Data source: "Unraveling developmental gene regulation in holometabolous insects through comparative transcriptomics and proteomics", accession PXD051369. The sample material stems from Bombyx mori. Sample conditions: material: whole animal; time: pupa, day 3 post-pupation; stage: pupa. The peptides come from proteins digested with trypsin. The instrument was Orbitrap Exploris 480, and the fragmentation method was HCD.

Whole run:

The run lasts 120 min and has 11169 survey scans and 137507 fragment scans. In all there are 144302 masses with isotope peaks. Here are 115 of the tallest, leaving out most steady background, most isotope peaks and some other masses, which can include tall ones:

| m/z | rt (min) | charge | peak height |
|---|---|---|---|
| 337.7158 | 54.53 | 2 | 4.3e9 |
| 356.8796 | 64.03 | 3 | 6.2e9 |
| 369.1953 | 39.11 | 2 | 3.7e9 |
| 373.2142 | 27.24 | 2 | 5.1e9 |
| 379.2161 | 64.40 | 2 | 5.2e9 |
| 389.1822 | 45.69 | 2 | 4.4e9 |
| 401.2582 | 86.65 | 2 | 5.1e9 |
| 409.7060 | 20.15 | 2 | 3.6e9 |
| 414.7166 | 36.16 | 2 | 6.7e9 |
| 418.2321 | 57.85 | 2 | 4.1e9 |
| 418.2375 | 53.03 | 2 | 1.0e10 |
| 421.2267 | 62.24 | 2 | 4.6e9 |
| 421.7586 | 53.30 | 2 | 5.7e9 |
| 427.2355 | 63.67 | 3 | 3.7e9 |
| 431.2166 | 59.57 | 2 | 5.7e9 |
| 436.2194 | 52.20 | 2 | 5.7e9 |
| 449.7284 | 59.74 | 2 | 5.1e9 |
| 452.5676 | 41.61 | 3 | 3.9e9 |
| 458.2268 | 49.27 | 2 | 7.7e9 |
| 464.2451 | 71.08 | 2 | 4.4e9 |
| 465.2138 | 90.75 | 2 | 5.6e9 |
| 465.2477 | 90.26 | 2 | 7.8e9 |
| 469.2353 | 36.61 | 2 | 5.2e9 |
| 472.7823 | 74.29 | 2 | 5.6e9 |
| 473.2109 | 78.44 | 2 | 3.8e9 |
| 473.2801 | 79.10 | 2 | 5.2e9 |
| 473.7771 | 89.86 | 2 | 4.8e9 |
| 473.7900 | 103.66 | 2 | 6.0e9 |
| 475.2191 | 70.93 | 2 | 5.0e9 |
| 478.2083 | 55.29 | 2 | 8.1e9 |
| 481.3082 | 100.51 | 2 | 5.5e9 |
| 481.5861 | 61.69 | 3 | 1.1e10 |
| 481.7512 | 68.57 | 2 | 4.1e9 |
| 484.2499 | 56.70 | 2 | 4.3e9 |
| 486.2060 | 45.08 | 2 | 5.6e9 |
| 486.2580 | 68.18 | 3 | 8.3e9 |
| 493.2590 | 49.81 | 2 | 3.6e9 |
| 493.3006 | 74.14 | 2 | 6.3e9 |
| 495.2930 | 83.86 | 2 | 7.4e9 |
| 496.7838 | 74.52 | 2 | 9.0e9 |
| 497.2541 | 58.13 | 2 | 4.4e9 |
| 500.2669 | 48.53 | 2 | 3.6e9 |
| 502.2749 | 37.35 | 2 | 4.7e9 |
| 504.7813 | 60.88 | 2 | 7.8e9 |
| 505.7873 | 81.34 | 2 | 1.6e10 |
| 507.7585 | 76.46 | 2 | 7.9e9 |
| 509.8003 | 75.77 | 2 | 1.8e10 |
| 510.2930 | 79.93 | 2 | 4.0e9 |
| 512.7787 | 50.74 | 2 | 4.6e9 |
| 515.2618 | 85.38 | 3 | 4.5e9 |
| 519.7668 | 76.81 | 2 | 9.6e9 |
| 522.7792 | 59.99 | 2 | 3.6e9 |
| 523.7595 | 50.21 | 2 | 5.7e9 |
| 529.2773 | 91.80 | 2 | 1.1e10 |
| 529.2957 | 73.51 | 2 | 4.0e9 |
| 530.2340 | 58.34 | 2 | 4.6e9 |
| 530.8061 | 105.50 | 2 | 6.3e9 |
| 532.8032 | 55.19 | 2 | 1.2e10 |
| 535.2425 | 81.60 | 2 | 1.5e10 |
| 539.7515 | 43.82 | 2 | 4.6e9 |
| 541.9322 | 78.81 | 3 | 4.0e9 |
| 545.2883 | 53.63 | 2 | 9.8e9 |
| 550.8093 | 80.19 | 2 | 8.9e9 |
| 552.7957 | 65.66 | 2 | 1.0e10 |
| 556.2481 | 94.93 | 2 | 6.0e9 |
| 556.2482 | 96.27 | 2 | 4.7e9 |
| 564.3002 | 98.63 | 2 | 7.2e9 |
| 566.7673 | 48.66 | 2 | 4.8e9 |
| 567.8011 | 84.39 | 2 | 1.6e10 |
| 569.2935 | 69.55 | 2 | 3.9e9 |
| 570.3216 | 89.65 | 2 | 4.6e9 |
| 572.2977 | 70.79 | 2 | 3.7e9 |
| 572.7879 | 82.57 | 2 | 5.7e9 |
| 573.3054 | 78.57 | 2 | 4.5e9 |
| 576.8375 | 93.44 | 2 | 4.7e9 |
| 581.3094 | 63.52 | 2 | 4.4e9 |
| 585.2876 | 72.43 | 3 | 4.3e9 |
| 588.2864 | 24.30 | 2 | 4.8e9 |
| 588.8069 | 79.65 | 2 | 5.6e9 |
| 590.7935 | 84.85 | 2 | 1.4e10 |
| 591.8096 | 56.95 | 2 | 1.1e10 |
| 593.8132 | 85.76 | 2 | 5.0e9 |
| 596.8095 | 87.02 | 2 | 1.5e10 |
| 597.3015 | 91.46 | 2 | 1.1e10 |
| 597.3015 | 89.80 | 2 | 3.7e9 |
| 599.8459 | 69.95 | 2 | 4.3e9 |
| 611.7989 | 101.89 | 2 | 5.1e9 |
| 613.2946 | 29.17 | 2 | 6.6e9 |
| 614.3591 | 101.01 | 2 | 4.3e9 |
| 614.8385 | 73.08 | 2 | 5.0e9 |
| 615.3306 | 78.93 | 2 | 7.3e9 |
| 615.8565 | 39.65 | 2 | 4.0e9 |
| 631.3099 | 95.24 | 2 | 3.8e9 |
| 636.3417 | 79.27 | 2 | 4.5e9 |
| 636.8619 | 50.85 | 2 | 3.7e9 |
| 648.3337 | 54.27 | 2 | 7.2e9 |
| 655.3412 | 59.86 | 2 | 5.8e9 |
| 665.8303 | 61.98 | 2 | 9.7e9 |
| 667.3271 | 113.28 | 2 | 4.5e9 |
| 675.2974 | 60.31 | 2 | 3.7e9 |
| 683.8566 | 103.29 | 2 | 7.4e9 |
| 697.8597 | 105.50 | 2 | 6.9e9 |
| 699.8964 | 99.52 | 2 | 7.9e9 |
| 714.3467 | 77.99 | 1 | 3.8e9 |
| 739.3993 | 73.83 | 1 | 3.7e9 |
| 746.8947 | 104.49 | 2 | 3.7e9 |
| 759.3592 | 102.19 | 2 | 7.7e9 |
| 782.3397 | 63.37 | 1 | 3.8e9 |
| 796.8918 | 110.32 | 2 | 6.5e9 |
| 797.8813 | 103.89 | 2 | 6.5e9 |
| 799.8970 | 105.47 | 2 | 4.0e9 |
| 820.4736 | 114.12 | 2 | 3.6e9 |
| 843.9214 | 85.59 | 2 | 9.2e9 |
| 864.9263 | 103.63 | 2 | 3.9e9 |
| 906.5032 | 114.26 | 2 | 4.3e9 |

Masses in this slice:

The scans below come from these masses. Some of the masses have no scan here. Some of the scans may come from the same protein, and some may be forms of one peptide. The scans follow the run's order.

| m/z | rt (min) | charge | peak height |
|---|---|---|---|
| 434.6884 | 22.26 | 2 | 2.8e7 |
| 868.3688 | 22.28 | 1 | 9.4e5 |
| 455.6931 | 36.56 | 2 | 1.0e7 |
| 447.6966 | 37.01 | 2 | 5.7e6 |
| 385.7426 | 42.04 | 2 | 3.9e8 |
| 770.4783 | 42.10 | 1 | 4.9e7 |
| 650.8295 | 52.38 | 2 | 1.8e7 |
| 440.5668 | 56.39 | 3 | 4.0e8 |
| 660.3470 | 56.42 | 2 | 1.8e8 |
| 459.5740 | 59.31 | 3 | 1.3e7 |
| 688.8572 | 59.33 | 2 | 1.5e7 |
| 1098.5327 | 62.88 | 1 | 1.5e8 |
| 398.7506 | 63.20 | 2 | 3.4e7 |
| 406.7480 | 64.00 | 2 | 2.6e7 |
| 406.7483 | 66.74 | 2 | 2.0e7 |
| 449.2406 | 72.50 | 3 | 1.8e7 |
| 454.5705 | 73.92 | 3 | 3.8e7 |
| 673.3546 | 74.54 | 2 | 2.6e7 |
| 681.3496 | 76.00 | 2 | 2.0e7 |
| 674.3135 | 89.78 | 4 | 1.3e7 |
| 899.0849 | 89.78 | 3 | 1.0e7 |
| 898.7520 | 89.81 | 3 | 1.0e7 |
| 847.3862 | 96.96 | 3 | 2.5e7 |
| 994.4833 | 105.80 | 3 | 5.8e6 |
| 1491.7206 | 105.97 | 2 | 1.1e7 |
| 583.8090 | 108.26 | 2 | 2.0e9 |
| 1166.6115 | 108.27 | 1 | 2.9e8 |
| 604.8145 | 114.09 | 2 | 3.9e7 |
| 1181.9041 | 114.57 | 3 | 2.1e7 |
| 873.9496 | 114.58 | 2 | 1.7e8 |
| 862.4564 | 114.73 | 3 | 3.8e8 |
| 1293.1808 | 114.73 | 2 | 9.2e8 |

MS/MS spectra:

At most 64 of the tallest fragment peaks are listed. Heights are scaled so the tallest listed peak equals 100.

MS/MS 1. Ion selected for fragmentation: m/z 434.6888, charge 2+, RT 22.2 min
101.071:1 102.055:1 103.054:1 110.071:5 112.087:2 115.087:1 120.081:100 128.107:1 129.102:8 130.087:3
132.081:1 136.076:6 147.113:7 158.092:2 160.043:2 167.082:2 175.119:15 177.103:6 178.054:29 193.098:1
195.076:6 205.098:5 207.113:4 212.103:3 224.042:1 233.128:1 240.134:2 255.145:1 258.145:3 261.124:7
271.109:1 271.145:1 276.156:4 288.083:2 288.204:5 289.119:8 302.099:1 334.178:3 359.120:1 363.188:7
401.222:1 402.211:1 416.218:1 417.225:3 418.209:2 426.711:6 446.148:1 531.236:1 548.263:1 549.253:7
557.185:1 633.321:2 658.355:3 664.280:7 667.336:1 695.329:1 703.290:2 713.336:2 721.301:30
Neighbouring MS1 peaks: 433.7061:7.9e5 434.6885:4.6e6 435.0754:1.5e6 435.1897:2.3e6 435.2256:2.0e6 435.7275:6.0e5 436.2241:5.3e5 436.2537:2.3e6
Best match: FGDDASEK (confidence 0.99)
Annotation:
147.113 → y1
276.156 → y2
363.188 → y3
549.253 → y5
664.280 → y6
721.301 → y7
205.098 → b2
129.102 → y1-H2O
130.087 → y1-NH3
258.145 → y2-H2O
416.218 → y4-H2O
703.290 → y7-H2O
177.103 → a2
288.083 → internal GDD
302.099 → internal DDA
359.120 → internal GDDA
102.055 → E immonium
120.081 → F immonium

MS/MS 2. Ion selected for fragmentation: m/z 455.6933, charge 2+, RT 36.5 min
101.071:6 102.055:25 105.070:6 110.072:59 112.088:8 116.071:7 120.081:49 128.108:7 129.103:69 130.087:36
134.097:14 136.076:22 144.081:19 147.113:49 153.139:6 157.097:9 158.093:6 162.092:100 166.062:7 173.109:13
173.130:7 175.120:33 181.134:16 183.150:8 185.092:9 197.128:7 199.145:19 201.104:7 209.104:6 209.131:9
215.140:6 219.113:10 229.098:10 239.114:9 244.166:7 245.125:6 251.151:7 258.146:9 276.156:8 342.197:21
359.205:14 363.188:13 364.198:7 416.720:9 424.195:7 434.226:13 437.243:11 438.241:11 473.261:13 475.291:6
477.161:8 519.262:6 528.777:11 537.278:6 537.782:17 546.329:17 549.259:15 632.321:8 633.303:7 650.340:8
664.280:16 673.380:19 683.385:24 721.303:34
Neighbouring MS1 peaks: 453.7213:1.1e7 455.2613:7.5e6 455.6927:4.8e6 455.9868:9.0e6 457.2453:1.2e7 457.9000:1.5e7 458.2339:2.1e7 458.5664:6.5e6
Against scan 1, the neutral mass is about 42.01 Da heavier. Shared peaks include that scan's y1, y2, y3, y6 and y7.
Best match: [+42.0106]-FGDDASEK (confidence 0.90)
Annotation:
147.113 → y1
276.156 → y2
363.188 → y3
434.226 → y4
664.280 → y6
721.303 → y7
477.161 → b4
129.103 → y1-H2O
130.087 → y1-NH3
258.146 → y2-H2O
209.104 → y4-NH3^2
229.098 → b2-H2O
162.092 → a1
219.113 → a2
102.055 → E immonium
120.081 → F immonium

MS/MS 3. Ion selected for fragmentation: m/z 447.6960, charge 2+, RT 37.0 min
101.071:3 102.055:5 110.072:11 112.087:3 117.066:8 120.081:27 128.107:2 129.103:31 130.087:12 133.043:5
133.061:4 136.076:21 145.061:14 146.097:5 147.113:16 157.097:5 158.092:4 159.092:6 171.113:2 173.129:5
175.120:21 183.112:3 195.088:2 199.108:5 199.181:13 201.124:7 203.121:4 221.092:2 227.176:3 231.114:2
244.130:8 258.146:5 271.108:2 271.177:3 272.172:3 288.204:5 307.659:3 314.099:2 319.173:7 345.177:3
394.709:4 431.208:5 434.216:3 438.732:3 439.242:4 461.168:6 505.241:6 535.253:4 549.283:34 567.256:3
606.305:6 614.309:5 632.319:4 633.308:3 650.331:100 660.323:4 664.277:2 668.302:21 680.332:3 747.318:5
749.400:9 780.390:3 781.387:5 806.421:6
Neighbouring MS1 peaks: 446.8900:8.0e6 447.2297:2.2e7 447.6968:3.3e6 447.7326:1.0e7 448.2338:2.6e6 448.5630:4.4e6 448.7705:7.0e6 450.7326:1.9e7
Best match: unidentified

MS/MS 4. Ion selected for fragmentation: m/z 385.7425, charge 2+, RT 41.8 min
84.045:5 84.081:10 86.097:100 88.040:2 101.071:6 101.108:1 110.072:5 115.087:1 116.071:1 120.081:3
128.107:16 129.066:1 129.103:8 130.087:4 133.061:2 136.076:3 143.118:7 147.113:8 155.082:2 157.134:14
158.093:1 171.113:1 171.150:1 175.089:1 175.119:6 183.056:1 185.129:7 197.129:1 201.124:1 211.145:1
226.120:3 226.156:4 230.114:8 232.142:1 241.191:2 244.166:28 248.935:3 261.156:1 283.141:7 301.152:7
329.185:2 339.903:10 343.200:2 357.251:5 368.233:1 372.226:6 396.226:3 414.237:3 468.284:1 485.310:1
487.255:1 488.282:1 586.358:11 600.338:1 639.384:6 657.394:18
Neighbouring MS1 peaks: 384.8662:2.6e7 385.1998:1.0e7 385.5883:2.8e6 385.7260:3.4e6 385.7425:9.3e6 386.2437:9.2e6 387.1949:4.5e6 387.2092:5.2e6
Best match: IATQLPK (confidence 0.99)
Annotation:
147.113 → y1
244.166 → y2
357.251 → y3
485.310 → y4
586.358 → y5
657.394 → y6
185.129 → b2
414.237 → b4
129.103 → y1-H2O
130.087 → y1-NH3
226.156 → y2-H2O
468.284 → y4-NH3
639.384 → y6-H2O
396.226 → b4-H2O
157.134 → a2
211.145 → internal LP
230.114 → internal TQ
283.141 → internal ATQ-H2O
301.152 → internal ATQ
343.200 → internal TQL
84.045 → Q-NH3 immonium
84.081 → K-NH3 immonium
86.097 → L/I immonium
101.071 → Q immonium
101.108 → K immonium

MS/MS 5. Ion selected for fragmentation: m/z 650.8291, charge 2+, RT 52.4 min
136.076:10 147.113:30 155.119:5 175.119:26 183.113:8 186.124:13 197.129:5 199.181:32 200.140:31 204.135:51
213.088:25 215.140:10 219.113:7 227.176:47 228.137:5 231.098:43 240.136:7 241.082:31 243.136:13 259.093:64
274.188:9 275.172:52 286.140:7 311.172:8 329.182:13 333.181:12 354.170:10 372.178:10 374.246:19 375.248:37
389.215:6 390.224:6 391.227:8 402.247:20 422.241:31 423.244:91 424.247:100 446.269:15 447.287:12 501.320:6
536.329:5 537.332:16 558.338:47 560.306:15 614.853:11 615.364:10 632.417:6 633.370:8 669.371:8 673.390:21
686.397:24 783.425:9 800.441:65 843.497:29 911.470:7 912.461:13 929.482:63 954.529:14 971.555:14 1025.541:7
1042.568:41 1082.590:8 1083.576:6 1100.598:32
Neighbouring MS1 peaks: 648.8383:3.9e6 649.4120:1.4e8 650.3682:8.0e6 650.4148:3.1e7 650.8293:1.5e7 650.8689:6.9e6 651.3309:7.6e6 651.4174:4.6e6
Best match: [+42.0106]-SELENQGVQVR (confidence 0.75)
Annotation:
175.119 → y1
274.188 → y2
402.247 → y3
501.320 → y4
558.338 → y5
686.397 → y6
800.441 → y7
929.482 → y8
1042.568 → y9
259.093 → b2
372.178 → b3
669.371 → y6-NH3
911.470 → y8-H2O
912.461 → y8-NH3
1025.541 → y9-NH3
241.082 → b2-H2O
354.170 → b3-H2O
231.098 → a2

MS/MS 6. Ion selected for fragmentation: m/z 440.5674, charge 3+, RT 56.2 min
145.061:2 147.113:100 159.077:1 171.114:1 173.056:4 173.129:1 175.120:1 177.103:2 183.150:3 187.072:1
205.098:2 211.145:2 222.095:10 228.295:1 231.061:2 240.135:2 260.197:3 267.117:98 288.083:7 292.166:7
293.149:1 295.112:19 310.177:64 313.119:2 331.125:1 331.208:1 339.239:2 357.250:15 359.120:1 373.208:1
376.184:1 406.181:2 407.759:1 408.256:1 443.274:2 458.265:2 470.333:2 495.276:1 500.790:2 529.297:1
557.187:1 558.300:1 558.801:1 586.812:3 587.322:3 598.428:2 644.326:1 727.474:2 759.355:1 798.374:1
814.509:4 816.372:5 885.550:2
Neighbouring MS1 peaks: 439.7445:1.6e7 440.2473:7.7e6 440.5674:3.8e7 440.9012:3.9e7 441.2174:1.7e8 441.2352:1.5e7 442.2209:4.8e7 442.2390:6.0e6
Compared with scan 1, this peptide measures about 451.32 Da heavier. Shared peaks include scan 1's b2 and y1. Moved by the same mass: that scan's y2 to 727.474 (y6 here), y3 to 814.509 (y7 here).
Best match: FGDDASEKIPLK (confidence 0.99)
Annotation:
147.113 → y1
260.197 → y2
357.250 → y3
470.333 → y4
598.428 → y5
727.474 → y6
814.509 → y7
407.759 → y7^2
885.550 → y8
443.274 → y8^2
500.790 → y9^2
558.300 → y10^2
586.812 → y11^2
205.098 → b2
339.239 → y3-H2O
177.103 → a2
288.083 → internal GDD
359.120 → internal GDDA
458.265 → internal SEKI
408.256 → y7^2 M+1
558.801 → y10^2 M+1

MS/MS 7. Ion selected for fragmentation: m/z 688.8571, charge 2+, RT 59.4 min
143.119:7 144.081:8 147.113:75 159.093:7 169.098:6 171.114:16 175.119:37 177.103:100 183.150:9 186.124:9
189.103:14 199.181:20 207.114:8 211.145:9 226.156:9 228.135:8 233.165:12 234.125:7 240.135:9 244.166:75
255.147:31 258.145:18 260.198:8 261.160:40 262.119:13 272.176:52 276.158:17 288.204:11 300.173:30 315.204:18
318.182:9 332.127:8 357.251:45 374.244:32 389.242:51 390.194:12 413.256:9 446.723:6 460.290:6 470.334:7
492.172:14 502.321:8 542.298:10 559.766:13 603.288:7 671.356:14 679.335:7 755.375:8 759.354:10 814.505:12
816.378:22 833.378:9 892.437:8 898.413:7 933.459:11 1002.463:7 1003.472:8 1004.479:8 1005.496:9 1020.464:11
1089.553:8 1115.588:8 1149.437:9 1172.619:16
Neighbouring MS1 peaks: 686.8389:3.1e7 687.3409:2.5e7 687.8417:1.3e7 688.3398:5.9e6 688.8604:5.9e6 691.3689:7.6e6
Compared with scan 6, this peptide measures about 57.02 Da heavier. Recurring here: scan 6's y1, y2, y3, y4 and y7. Shifted by that mass: scan 6's b2 to 262.119.
Best match: [+57.0215]-FGDDASEKIPLK (confidence 0.85)
Annotation:
147.113 → y1
260.198 → y2
357.251 → y3
470.334 → y4
814.505 → y7
1115.588 → y10
1172.619 → y11
262.119 → b2
492.172 → b4
1020.464 → b9
1002.463 → b9-H2O
177.103 → a1
234.125 → a2
1003.472 → b9-H2O M+1
1004.479 → b9-H2O M+2

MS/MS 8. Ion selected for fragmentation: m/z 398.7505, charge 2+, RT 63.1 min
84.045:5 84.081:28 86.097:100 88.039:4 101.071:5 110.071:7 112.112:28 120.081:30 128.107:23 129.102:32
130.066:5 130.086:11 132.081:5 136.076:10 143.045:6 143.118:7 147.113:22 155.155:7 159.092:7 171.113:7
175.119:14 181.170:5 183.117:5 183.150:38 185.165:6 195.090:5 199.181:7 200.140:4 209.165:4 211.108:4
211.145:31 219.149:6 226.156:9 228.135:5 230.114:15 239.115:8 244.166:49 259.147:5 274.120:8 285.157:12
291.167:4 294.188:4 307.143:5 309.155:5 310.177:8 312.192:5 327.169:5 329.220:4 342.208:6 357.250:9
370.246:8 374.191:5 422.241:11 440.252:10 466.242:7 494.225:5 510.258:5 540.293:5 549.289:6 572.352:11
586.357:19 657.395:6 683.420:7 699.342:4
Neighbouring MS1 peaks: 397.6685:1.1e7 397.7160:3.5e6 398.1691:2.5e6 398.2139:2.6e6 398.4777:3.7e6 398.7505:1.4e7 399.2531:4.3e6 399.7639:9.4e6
Relative to scan 4, the neutral mass is about 26.02 Da heavier. Shared peaks include scan 4's y1, y2, y3, y5 and y6. Moved by the same mass: scan 4's b2 to 211.145, b4 to 440.252.
Best match: [+26.0157]-IATQLPK (confidence 0.85)
Annotation:
147.113 → y1
244.166 → y2
357.250 → y3
586.357 → y5
657.395 → y6
211.145 → b2
312.192 → b3
440.252 → b4
129.102 → y1-H2O
130.086 → y1-NH3
226.156 → y2-H2O
422.241 → b4-H2O
112.112 → a1
183.150 → a2
230.114 → internal TQ
84.045 → Q-NH3 immonium
84.081 → K-NH3 immonium
86.097 → L/I immonium
101.071 → Q immonium

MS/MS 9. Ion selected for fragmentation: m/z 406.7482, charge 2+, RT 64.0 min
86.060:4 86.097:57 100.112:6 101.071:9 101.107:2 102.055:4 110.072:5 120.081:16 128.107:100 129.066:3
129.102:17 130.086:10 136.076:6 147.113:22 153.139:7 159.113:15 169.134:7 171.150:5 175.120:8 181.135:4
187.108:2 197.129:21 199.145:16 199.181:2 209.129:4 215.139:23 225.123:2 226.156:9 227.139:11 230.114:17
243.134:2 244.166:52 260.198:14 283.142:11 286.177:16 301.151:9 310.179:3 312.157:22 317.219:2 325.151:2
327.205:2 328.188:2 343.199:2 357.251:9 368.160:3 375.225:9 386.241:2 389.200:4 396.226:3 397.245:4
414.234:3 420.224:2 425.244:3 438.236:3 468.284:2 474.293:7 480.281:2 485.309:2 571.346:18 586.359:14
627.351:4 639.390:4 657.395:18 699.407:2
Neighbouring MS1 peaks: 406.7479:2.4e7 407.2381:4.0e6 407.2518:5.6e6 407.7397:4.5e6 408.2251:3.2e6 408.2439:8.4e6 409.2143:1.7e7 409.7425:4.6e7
Compared with scan 4, this peptide measures about 42.01 Da heavier. Recurring here: that scan's y1, y2, y3, y4, y5 and y6. Moved by the same mass: that scan's b2 to 227.139.
Best match: [+42.0106]-IATQLPK (confidence 0.85)
Annotation:
147.113 → y1
244.166 → y2
357.251 → y3
485.309 → y4
586.359 → y5
657.395 → y6
227.139 → b2
328.188 → b3
129.102 → y1-H2O
130.086 → y1-NH3
226.156 → y2-H2O
468.284 → y4-NH3
639.390 → y6-H2O
209.129 → b2-H2O
310.179 → b3-H2O
438.236 → b4-H2O
128.107 → a1
199.145 → a2
230.114 → internal TQ
283.142 → internal ATQ-H2O
301.151 → internal ATQ
343.199 → internal TQL
414.234 → internal ATQL
86.097 → L/I immonium
101.071 → Q immonium
101.107 → K immonium

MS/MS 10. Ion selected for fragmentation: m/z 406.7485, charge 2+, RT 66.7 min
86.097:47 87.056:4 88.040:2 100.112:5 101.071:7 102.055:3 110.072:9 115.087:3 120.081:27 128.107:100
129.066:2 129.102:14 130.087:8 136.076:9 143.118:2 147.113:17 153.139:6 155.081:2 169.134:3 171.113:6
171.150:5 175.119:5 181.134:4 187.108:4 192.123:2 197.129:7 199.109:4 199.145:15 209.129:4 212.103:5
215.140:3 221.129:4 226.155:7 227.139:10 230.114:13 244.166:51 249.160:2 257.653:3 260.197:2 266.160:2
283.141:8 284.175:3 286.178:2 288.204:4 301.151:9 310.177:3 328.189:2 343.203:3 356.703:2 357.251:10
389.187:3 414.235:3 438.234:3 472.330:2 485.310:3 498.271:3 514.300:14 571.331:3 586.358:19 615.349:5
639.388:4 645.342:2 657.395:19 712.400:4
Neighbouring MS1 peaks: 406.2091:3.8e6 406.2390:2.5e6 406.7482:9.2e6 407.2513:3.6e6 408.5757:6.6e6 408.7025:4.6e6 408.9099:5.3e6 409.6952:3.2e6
Same precursor as scan 9, but 3 min later. The peaks in common include scan 9's b2, b3, y1, y2, y3, y4, y5 and y6.
Best match: [+42.0106]-IATQLPK (confidence 0.85)
Annotation:
147.113 → y1
244.166 → y2
357.251 → y3
485.310 → y4
586.358 → y5
657.395 → y6
227.139 → b2
328.189 → b3
129.102 → y1-H2O
130.087 → y1-NH3
226.155 → y2-H2O
639.388 → y6-H2O
209.129 → b2-H2O
310.177 → b3-H2O
438.234 → b4-H2O
128.107 → a1
199.145 → a2
212.103 → internal TQ-H2O
230.114 → internal TQ
283.141 → internal ATQ-H2O
301.151 → internal ATQ
414.235 → internal ATQL
86.097 → L/I immonium
101.071 → Q immonium

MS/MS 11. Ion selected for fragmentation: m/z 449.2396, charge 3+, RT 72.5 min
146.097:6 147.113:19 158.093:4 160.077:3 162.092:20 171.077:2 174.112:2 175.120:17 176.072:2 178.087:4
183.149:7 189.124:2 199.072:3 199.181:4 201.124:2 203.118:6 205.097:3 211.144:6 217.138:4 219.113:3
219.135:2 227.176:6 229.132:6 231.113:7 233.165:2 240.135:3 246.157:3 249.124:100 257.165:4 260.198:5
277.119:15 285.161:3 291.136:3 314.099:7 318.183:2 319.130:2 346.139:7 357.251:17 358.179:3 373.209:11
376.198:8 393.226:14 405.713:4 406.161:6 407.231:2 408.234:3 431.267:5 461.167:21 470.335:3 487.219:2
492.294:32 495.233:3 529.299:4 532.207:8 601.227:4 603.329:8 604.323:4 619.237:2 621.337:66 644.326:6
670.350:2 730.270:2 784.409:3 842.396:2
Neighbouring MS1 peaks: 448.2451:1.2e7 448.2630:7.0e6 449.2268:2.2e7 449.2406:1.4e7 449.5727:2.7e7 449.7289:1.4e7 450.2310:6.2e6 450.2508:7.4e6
Relative to scan 6, this peptide measures about 26.02 Da heavier. Shared peaks include scan 6's y1, y2, y3 and y4. Moved by the same mass: scan 6's b2 to 231.113.
Best match: [+26.0157]-FGDDASEKIPLK (confidence 0.90)
Annotation:
147.113 → y1
260.198 → y2
357.251 → y3
470.335 → y4
231.113 → b2
346.139 → b3
461.167 → b4
532.207 → b5
619.237 → b6
495.233 → b9^2
601.227 → b6-H2O
730.270 → b7-H2O
146.097 → a1
203.118 → a2

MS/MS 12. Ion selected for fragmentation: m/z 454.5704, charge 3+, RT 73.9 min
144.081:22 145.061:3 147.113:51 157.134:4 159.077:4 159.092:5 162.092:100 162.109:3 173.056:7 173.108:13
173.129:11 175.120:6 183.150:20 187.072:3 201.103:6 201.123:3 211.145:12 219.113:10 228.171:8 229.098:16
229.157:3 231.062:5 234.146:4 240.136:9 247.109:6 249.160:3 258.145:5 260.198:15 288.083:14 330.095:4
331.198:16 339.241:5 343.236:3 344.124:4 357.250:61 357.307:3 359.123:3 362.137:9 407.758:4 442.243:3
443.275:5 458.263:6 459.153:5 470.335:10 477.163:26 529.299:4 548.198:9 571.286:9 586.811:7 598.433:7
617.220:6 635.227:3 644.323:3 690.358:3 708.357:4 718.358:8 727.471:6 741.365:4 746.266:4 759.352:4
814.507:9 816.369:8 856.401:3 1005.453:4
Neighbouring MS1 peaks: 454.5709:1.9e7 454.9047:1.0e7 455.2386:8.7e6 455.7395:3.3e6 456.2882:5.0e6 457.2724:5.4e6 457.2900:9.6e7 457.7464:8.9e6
Relative to scan 7, this peptide measures about 15.01 Da lighter. Recurring here: scan 7's y1, y2, y3, y4 and y7. Moved by the same mass: that scan's b2 to 247.109, b4 to 477.163, b9 to 1005.453.
Best match: [+42.0106]-FGDDASEKIPLK (confidence 0.90)
Annotation:
147.113 → y1
260.198 → y2
357.250 → y3
470.335 → y4
598.433 → y5
727.471 → y6
814.507 → y7
407.758 → y7^2
443.275 → y8^2
586.811 → y11^2
247.109 → b2
362.137 → b3
477.163 → b4
548.198 → b5
635.227 → b6
1005.453 → b9
339.241 → y3-H2O
229.098 → b2-H2O
344.124 → b3-H2O
459.153 → b4-H2O
617.220 → b6-H2O
746.266 → b7-H2O
162.092 → a1
219.113 → a2
145.061 → internal GD-CO
159.077 → internal AS
173.056 → internal GD
183.150 → internal IP-CO
187.072 → internal DA
211.145 → internal IP
231.062 → internal DD
240.136 → internal EK-H2O
258.145 → internal EK
288.083 → internal GDD
359.123 → internal GDDA
458.263 → internal SEKI

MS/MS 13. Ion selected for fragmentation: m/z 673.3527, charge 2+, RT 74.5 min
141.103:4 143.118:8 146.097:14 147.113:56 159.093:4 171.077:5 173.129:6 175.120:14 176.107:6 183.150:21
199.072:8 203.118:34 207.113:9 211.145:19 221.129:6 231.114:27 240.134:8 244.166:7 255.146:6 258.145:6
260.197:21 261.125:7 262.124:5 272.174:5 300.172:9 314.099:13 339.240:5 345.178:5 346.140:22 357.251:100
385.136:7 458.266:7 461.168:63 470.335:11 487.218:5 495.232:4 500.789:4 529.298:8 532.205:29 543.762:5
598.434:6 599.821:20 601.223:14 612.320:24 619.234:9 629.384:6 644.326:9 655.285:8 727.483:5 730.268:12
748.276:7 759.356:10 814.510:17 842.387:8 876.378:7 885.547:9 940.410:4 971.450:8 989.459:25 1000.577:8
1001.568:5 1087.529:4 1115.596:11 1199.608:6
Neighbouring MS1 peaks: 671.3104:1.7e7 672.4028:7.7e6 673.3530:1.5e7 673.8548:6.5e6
The same neutral mass as scan 11, at another charge, but 2 min later. Recurring here: that scan's b4, b5, b6, b9^2, y1, y2, y3 and y4.
Best match: [+26.0157]-FGDDASEKIPLK (confidence 0.70)
Annotation:
147.113 → y1
260.197 → y2
357.251 → y3
470.335 → y4
598.434 → y5
727.483 → y6
814.510 → y7
885.547 → y8
1000.577 → y9
500.789 → y9^2
1115.596 → y10
231.114 → b2
346.140 → b3
461.168 → b4
532.205 → b5
619.234 → b6
748.276 → b7
876.378 → b8
989.459 → b9
495.232 → b9^2
543.762 → b10^2
1199.608 → b11
339.240 → y3-H2O
601.223 → b6-H2O
730.268 → b7-H2O
971.450 → b9-H2O
146.097 → a1
203.118 → a2
183.150 → internal IP-CO
211.145 → internal IP
240.134 → internal EK-H2O
258.145 → internal EK
345.178 → internal SEK

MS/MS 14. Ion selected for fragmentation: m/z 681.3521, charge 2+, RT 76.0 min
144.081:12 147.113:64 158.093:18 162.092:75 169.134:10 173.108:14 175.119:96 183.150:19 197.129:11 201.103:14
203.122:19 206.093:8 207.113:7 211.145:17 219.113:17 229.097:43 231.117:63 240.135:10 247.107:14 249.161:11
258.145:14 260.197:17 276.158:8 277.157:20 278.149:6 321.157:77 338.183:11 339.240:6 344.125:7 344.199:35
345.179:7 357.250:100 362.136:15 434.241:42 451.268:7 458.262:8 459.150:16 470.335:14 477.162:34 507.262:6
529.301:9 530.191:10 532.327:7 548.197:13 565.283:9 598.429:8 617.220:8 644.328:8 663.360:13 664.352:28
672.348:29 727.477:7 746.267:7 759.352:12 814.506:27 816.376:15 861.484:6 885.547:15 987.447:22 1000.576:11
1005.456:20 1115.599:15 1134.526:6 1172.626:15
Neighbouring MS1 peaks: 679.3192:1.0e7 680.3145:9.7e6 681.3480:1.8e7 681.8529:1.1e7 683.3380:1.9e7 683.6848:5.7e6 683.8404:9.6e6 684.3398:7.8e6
Same neutral mass as scan 12, in a different charge state, but 2 min later. Shared peaks include scan 12's b9, y1, y2, y3, y4, y5, y6 and y7.
Best match: [+42.0106]-FGDDASEKIPLK (confidence 0.75)
Annotation:
147.113 → y1
260.197 → y2
357.250 → y3
470.335 → y4
598.429 → y5
727.477 → y6
814.506 → y7
885.547 → y8
1000.576 → y9
1115.599 → y10
1172.626 → y11
247.107 → b2
362.136 → b3
477.162 → b4
548.197 → b5
1005.456 → b9
339.240 → y3-H2O
229.097 → b2-H2O
344.125 → b3-H2O
459.150 → b4-H2O
530.191 → b5-H2O
617.220 → b6-H2O
746.267 → b7-H2O
987.447 → b9-H2O
162.092 → a1
219.113 → a2
672.348 → p-H2O^2
183.150 → internal IP-CO
211.145 → internal IP
240.135 → internal EK-H2O
258.145 → internal EK
345.179 → internal SEK
458.262 → internal SEKI

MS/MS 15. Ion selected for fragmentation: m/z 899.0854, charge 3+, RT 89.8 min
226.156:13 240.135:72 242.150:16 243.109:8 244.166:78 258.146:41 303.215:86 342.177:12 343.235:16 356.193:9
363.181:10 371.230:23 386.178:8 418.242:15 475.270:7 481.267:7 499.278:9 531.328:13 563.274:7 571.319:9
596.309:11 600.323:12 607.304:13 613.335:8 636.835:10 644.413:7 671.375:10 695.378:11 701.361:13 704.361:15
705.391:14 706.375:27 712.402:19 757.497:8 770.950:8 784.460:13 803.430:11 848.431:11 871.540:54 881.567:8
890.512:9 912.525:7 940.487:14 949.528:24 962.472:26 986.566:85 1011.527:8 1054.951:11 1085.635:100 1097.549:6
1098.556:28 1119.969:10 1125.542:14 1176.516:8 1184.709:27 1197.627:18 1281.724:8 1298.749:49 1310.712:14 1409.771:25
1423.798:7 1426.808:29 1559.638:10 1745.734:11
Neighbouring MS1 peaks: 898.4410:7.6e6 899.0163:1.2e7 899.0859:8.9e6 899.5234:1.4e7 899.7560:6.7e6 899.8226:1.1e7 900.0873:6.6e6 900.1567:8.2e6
Best match: RNDLTTFNYC[+57.0215]GC[+57.0215]GWPQHMLVPK at M+1 (confidence 0.90)
Annotation:
244.166 → y2
343.235 → y3
949.528 → y8
475.270 → y8^2
386.178 → b3
701.361 → b6
848.431 → b7
962.472 → b8
1125.542 → b9
563.274 → b9^2
1559.638 → b13
1745.734 → b14
1119.969 → b18^2
1176.516 → b19^2
226.156 → y2-H2O
342.177 → b6-H2O^2
1097.549 → a9
1098.556 → a9 M+1

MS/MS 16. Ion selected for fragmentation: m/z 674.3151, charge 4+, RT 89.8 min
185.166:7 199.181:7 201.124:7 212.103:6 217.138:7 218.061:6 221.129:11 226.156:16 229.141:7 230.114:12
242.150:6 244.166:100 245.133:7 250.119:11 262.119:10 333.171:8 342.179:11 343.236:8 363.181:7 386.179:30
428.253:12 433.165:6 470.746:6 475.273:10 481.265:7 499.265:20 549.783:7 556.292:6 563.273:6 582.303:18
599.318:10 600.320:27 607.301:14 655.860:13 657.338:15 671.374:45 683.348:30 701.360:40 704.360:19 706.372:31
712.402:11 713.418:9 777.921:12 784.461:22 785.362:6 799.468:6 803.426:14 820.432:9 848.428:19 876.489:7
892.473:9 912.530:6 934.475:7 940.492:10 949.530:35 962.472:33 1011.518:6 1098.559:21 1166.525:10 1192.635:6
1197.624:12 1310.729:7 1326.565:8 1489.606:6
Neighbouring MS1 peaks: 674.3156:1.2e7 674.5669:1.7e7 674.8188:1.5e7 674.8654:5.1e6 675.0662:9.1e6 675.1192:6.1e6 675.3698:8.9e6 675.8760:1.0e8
Best match: RNDLTTFNYC[+57.0215]GC[+57.0215]GWPQHMLVPK (confidence 0.99)
Annotation:
244.166 → y2
343.236 → y3
949.530 → y8
475.273 → y8^2
1192.635 → y10
785.362 → y13^2
386.179 → b3
499.265 → b4
701.360 → b6
848.428 → b7
962.472 → b8
563.273 → b9^2
226.156 → y2-H2O
582.303 → b5-H2O
683.348 → b6-H2O
342.179 → b6-H2O^2
820.432 → a7
934.475 → a8
217.138 → internal ML-CO
218.061 → internal C[+57.0215]G
245.133 → internal ML
262.119 → internal FN
363.181 → internal PQH
607.301 → internal PQHML
706.372 → internal PQHMLV
Probable second peptide in the scan: KAVETAAIQTQMLLVSAHVGVNASEK (4+), giving b4 428.253, b7 671.374, y7 704.360, b8 784.461, y8 803.426, y9 940.492, y11 1098.559, y12 1197.624

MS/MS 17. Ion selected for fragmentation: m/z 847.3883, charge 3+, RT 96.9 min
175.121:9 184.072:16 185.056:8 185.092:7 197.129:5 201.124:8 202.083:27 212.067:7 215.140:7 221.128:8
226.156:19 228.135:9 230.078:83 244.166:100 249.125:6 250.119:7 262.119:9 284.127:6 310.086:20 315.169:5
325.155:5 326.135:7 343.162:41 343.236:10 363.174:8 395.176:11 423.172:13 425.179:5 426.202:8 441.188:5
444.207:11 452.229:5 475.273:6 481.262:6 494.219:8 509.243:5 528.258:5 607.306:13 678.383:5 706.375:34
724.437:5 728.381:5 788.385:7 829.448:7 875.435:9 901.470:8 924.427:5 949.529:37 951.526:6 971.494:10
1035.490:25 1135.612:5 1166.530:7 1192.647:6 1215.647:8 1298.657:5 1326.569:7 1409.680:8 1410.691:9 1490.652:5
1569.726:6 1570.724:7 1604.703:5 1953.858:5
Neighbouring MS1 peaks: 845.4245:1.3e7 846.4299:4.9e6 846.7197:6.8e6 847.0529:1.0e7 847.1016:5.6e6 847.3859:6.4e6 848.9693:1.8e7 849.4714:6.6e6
Best match: NDLTTFNYC[+57.0215]GC[+57.0215]GWPQHMLVPK at M+2 (confidence 0.98)
Annotation:
244.166 → y2
343.236 → y3
949.529 → y8
475.273 → y8^2
1135.612 → y9
1192.647 → y10
1409.680 → y12
1569.726 → y13
230.078 → b2
343.162 → b3
444.207 → b4
226.156 → y2-H2O
212.067 → b2-H2O
325.155 → b3-H2O
326.135 → b3-NH3
426.202 → b4-H2O
202.083 → a2
315.169 → a3
197.129 → internal VP
215.140 → internal LT
221.128 → internal TF-CO
249.125 → internal TF
262.119 → internal FN
481.262 → internal HMLV
494.219 → internal PQHM
607.306 → internal PQHML
706.375 → internal PQHMLV
1410.691 → y12 M+1
1570.724 → y13 M+1

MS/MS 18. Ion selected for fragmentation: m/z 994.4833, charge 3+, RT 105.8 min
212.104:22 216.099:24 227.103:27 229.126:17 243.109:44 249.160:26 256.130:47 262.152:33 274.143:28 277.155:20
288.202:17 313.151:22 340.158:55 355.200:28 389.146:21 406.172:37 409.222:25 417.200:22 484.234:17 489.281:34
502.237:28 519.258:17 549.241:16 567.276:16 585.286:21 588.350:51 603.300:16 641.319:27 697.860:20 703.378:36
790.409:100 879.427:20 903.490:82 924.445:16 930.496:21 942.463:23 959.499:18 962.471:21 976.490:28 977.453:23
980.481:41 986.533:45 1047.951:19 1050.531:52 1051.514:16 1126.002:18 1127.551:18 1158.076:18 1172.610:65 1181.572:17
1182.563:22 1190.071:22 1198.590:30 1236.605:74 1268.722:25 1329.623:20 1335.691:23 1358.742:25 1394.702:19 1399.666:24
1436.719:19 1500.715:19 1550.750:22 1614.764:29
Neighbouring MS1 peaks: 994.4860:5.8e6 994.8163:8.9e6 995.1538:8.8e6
Best match: SVSVETPGGQPNTLNTYWM[+15.9949]LSDVNLSR (confidence 0.99)
Annotation:
262.152 → y2
489.281 → y4
588.350 → y5
703.378 → y6
790.409 → y7
903.490 → y8
1050.531 → y9
1236.605 → y10
1399.666 → y11
1500.715 → y12
1614.764 → y13
1190.071 → y21^2
274.143 → b3
603.300 → b6
942.463 → b10
986.533 → y9-CH4SO
1172.610 → y10-CH4SO
1436.719 → y12-CH4SO
1158.076 → y21-CH4SO^2
1181.572 → y21-NH3^2
256.130 → b3-H2O
355.200 → b4-H2O
484.234 → b5-H2O
585.286 → b6-H2O
924.445 → b10-H2O
212.104 → internal PN
216.099 → internal NT
243.109 → internal GGQ
313.151 → internal PNT
417.200 → internal SVET

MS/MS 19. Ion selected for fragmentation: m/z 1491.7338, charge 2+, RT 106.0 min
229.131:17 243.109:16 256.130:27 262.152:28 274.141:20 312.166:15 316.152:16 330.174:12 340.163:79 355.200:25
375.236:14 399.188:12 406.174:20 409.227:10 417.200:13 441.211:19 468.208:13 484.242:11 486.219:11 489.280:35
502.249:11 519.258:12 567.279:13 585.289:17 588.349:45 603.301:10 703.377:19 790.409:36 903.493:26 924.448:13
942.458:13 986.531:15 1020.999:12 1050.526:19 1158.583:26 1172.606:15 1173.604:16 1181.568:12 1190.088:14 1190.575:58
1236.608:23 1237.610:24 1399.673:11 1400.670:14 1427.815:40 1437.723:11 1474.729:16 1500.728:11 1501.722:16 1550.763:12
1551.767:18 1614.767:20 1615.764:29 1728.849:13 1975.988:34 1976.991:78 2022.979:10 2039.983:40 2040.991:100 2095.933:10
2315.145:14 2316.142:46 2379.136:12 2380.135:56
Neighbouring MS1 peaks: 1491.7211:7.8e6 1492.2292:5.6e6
Compared with scan 18, this peptide measures about 1.02 Da heavier. The peaks in common include scan 18's y5, y6, y7, y8, y9, y10, y11 and y12. Moved by the same mass, divided by the ion's charge: that scan's y13 to 1615.764, y21^2 to 1190.575.
Best match: SVSVETPGGQPNTLN[+0.9840]TYWM[+15.9949]LSDVNLSR (confidence 0.65) or SVSVETPGGQPN[+0.9840]TLNTYWM[+15.9949]LSDVNLSR (confidence 0.25)
Annotation for the leading candidate:
262.152 → y2
375.236 → y3
489.280 → y4
588.349 → y5
703.377 → y6
790.409 → y7
903.493 → y8
1050.526 → y9
1236.608 → y10
1399.673 → y11
1500.728 → y12
1615.764 → y13
1728.849 → y14
2040.991 → y17
1020.999 → y17^2
2380.135 → y21
1190.575 → y21^2
274.141 → b3
502.249 → b5
603.301 → b6
942.458 → b10
986.531 → y9-CH4SO
1172.606 → y10-CH4SO
1976.991 → y17-CH4SO
2022.979 → y17-H2O
2316.142 → y21-CH4SO
1181.568 → y21-H2O^2
256.130 → b3-H2O
355.200 → b4-H2O
484.242 → b5-H2O
585.289 → b6-H2O
924.448 → b10-H2O
243.109 → internal GGQ
316.152 → internal SVE
340.163 → internal QPN
417.200 → internal SVET
441.211 → internal QPNT
1173.604 → y10-CH4SO M+1
1237.610 → y10 M+1
1400.670 → y11 M+1
1501.722 → y12 M+1

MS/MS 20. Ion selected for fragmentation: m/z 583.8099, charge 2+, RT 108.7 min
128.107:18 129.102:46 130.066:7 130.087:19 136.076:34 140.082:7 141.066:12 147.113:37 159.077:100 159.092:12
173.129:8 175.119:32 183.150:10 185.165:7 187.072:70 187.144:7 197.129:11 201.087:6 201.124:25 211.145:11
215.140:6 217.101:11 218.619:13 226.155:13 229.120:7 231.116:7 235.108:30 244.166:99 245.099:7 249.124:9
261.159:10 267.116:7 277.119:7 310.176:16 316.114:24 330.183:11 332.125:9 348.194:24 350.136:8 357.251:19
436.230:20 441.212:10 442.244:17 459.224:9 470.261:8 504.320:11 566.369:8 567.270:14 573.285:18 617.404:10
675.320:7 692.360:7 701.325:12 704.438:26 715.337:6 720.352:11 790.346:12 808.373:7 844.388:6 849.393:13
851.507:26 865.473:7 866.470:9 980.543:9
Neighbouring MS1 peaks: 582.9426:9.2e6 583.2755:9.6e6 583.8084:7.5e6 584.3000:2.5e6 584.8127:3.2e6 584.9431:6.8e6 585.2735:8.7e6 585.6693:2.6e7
Best match: DAEFSLFLPK (confidence 0.99)
Annotation:
147.113 → y1
244.166 → y2
357.251 → y3
504.320 → y4
617.404 → y5
704.438 → y6
851.507 → y7
980.543 → y8
187.072 → b2
316.114 → b3
129.102 → y1-H2O
130.087 → y1-NH3
226.155 → y2-H2O
159.077 → a2
173.129 → internal SL-CO
183.150 → internal LP-CO
201.087 → internal AE
201.124 → internal SL
211.145 → internal LP
235.108 → internal FS
249.124 → internal EF-CO
261.159 → internal LF
277.119 → internal EF
330.183 → internal FSL-H2O
348.194 → internal FSL

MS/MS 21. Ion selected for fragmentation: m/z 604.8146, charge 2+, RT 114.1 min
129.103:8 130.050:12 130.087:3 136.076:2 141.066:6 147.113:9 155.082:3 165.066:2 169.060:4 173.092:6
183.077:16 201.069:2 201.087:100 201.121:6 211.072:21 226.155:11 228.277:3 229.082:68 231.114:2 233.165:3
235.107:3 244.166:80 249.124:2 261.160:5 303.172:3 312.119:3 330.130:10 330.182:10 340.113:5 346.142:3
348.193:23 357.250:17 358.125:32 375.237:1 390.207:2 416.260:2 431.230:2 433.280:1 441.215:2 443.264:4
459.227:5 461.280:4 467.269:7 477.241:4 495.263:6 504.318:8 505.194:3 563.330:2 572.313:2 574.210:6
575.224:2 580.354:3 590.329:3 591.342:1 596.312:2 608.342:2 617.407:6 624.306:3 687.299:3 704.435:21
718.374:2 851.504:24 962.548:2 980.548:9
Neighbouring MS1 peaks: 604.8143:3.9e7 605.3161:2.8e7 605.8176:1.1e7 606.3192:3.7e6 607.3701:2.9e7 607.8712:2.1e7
Against scan 20, this peptide measures about 42.01 Da heavier. Recurring here: that scan's y1, y2, y3, y4, y5, y6, y7 and y8. Shifted by that mass: that scan's b2 to 229.082, b3 to 358.125.
Best match: [+42.0106]-DAEFSLFLPK (confidence 0.70)
Annotation:
147.113 → y1
244.166 → y2
357.250 → y3
504.318 → y4
617.407 → y5
704.435 → y6
851.504 → y7
980.548 → y8
229.082 → b2
358.125 → b3
505.194 → b4
129.103 → y1-H2O
130.087 → y1-NH3
226.155 → y2-H2O
211.072 → b2-H2O
340.113 → b3-H2O
574.210 → b5-H2O
687.299 → b6-H2O
130.050 → a1
201.087 → a2
330.130 → a3
233.165 → internal LF-CO
235.107 → internal FS
261.160 → internal LF
330.182 → internal FSL-H2O
348.193 → internal FSL
461.280 → internal SLFL
495.263 → internal FSLF

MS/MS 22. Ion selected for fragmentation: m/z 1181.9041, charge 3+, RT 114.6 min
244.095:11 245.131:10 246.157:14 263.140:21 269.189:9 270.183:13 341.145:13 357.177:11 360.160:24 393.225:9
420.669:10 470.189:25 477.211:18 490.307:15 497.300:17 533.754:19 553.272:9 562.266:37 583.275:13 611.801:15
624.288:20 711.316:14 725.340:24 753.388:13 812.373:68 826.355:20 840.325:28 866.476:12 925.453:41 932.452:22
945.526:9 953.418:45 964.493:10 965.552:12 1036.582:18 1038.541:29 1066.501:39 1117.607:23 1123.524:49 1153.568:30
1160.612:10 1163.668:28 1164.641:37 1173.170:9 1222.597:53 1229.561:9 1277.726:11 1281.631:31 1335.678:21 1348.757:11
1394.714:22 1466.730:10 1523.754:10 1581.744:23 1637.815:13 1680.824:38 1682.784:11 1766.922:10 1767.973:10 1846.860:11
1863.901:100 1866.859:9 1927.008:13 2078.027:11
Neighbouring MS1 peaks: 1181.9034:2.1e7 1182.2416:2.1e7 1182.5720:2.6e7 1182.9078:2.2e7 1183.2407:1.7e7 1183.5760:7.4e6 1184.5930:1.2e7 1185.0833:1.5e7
Best match: HQEMANELLGVLMDVPENELQDLLSTC[+57.0215]AFAR (confidence 0.99)
Annotation:
246.157 → y2
393.225 → y3
624.288 → y5
725.340 → y6
812.373 → y7
925.453 → y8
1038.541 → y9
1153.568 → y10
1281.631 → y11
1394.714 → y12
1523.754 → y13
1637.815 → y14
1863.901 → y16
932.452 → y16^2
840.325 → b7
420.669 → b7^2
953.418 → b8
477.211 → b8^2
1066.501 → b9
533.754 → b9^2
1123.524 → b10
562.266 → b10^2
1222.597 → b11
611.801 → b11^2
1335.678 → b12
1466.730 → b13
1581.744 → b14
1680.824 → b15
1846.860 → y16-NH3
244.095 → internal NE
245.131 → internal LM
270.183 → internal LGV
341.145 → internal PEN
357.177 → internal NEL
360.160 → internal LMD
470.189 → internal PENE
583.275 → internal PENEL

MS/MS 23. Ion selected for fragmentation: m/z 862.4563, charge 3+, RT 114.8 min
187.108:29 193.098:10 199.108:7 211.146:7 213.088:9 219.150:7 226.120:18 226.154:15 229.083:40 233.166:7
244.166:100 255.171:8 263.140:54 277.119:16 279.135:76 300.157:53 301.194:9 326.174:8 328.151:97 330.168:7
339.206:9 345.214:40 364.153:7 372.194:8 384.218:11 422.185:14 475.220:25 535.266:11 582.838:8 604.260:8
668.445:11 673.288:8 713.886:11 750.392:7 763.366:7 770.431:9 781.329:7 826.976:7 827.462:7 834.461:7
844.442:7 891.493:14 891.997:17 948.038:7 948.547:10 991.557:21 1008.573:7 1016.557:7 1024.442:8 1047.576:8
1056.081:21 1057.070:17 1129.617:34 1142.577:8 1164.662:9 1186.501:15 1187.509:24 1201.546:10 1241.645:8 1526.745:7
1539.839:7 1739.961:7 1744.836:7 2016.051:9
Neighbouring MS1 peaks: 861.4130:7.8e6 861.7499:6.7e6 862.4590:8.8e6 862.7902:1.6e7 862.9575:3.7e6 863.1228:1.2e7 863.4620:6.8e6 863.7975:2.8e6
Best match: [+42.0106]-ADVFESLELLFDRPNEPLITPK (confidence 0.99)
Annotation:
244.166 → y2
345.214 → y3
668.445 → y6
1008.573 → y9
1164.662 → y10
582.838 → y10^2
713.886 → y12^2
1539.839 → y13
770.431 → y13^2
826.976 → y14^2
891.493 → y15^2
948.038 → y16^2
991.557 → y17^2
1056.081 → y18^2
1129.617 → y19^2
229.083 → b2
328.151 → b3
475.220 → b4
604.260 → b5
226.154 → y2-H2O
1047.576 → y18-NH3^2
673.288 → b6-H2O
300.157 → a3
199.108 → internal TP
211.146 → internal PL
277.119 → internal FE
330.168 → internal ESL
364.153 → internal FES
891.997 → y15^2 M+1
948.547 → y16^2 M+1

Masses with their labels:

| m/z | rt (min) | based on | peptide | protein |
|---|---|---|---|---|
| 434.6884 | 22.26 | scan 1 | FGDDASEK | Phenoloxidase subunit 2 (Q27452) |
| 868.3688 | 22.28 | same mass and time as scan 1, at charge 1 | FGDDASEK | Phenoloxidase subunit 2 (Q27452) |
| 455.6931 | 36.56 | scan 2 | [+42.0106]-FGDDASEK | Phenoloxidase subunit 2 (Q27452) |
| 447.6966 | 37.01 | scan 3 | no label | - |
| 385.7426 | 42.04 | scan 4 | IATQLPK | Phenoloxidase subunit 2 (Q27452) |
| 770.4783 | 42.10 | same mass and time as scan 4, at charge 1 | IATQLPK | Phenoloxidase subunit 2 (Q27452) |
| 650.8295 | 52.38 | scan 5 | [+42.0106]-SELENQGVQVR (uncertain) | a variant or close relative of Phenoloxidase subunit 2 (Q27452), if the peptide is right |
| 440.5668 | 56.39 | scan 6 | FGDDASEKIPLK | Phenoloxidase subunit 2 (Q27452) |
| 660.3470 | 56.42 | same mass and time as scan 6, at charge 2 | FGDDASEKIPLK | Phenoloxidase subunit 2 (Q27452) |
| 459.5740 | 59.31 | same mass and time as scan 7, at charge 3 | [+57.0215]-FGDDASEKIPLK | Phenoloxidase subunit 2 (Q27452) |
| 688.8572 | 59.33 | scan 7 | [+57.0215]-FGDDASEKIPLK | Phenoloxidase subunit 2 (Q27452) |
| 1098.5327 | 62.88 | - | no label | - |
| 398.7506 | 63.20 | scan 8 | [+26.0157]-IATQLPK | Phenoloxidase subunit 2 (Q27452) |
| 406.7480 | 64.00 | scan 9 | [+42.0106]-IATQLPK | Phenoloxidase subunit 2 (Q27452) |
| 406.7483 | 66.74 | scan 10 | [+42.0106]-IATQLPK | Phenoloxidase subunit 2 (Q27452) |
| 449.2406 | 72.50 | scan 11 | [+26.0157]-FGDDASEKIPLK | Phenoloxidase subunit 2 (Q27452) |
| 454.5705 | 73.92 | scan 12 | [+42.0106]-FGDDASEKIPLK | Phenoloxidase subunit 2 (Q27452) |
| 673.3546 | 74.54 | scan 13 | [+26.0157]-FGDDASEKIPLK (uncertain) | Phenoloxidase subunit 2 (Q27452), if the peptide is right |
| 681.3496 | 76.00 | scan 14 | [+42.0106]-FGDDASEKIPLK (uncertain) | Phenoloxidase subunit 2 (Q27452), if the peptide is right |
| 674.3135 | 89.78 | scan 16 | RNDLTTFNYC[+57.0215]GC[+57.0215]GWPQHMLVPK | a variant or close relative of Phenoloxidase subunit 2 (Q27452) |
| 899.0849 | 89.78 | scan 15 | RNDLTTFNYC[+57.0215]GC[+57.0215]GWPQHMLVPK at M+1 | a variant or close relative of Phenoloxidase subunit 2 (Q27452) |
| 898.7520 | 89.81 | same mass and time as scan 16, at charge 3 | RNDLTTFNYC[+57.0215]GC[+57.0215]GWPQHMLVPK | a variant or close relative of Phenoloxidase subunit 2 (Q27452) |
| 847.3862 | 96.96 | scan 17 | NDLTTFNYC[+57.0215]GC[+57.0215]GWPQHMLVPK at M+2 | a variant or close relative of Phenoloxidase subunit 2 (Q27452) |
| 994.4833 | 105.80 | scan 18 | SVSVETPGGQPNTLNTYWM[+15.9949]LSDVNLSR | a variant or close relative of Phenoloxidase subunit 2 (Q27452) |
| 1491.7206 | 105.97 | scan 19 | SVSVETPGGQPNTLN[+0.9840]TYWM[+15.9949]LSDVNLSR (uncertain) | a variant or close relative of Phenoloxidase subunit 2 (Q27452) |
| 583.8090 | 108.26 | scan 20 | DAEFSLFLPK | Phenoloxidase subunit 2 (Q27452) |
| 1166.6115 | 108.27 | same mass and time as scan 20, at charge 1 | DAEFSLFLPK | Phenoloxidase subunit 2 (Q27452) |
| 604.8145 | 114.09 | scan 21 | [+42.0106]-DAEFSLFLPK (uncertain) | Phenoloxidase subunit 2 (Q27452), if the peptide is right |
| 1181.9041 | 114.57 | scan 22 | HQEMANELLGVLMDVPENELQDLLSTC[+57.0215]AFAR | Phenoloxidase subunit 2 (Q27452) |
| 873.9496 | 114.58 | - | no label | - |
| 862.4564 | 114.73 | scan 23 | [+42.0106]-ADVFESLELLFDRPNEPLITPK | Phenoloxidase subunit 2 (Q27452) |
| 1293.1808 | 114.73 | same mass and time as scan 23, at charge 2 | [+42.0106]-ADVFESLELLFDRPNEPLITPK | Phenoloxidase subunit 2 (Q27452) |

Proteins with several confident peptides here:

- Scans 1, 2, 4, 6, 7, 8, 9, 10, 11, 12, 15, 16, 17, 18, 19, 20, 22 and 23: 9 peptides of Phenoloxidase subunit 2 (Q27452) or of its close relatives. Scans 5, 13, 14 and 21 may belong here too.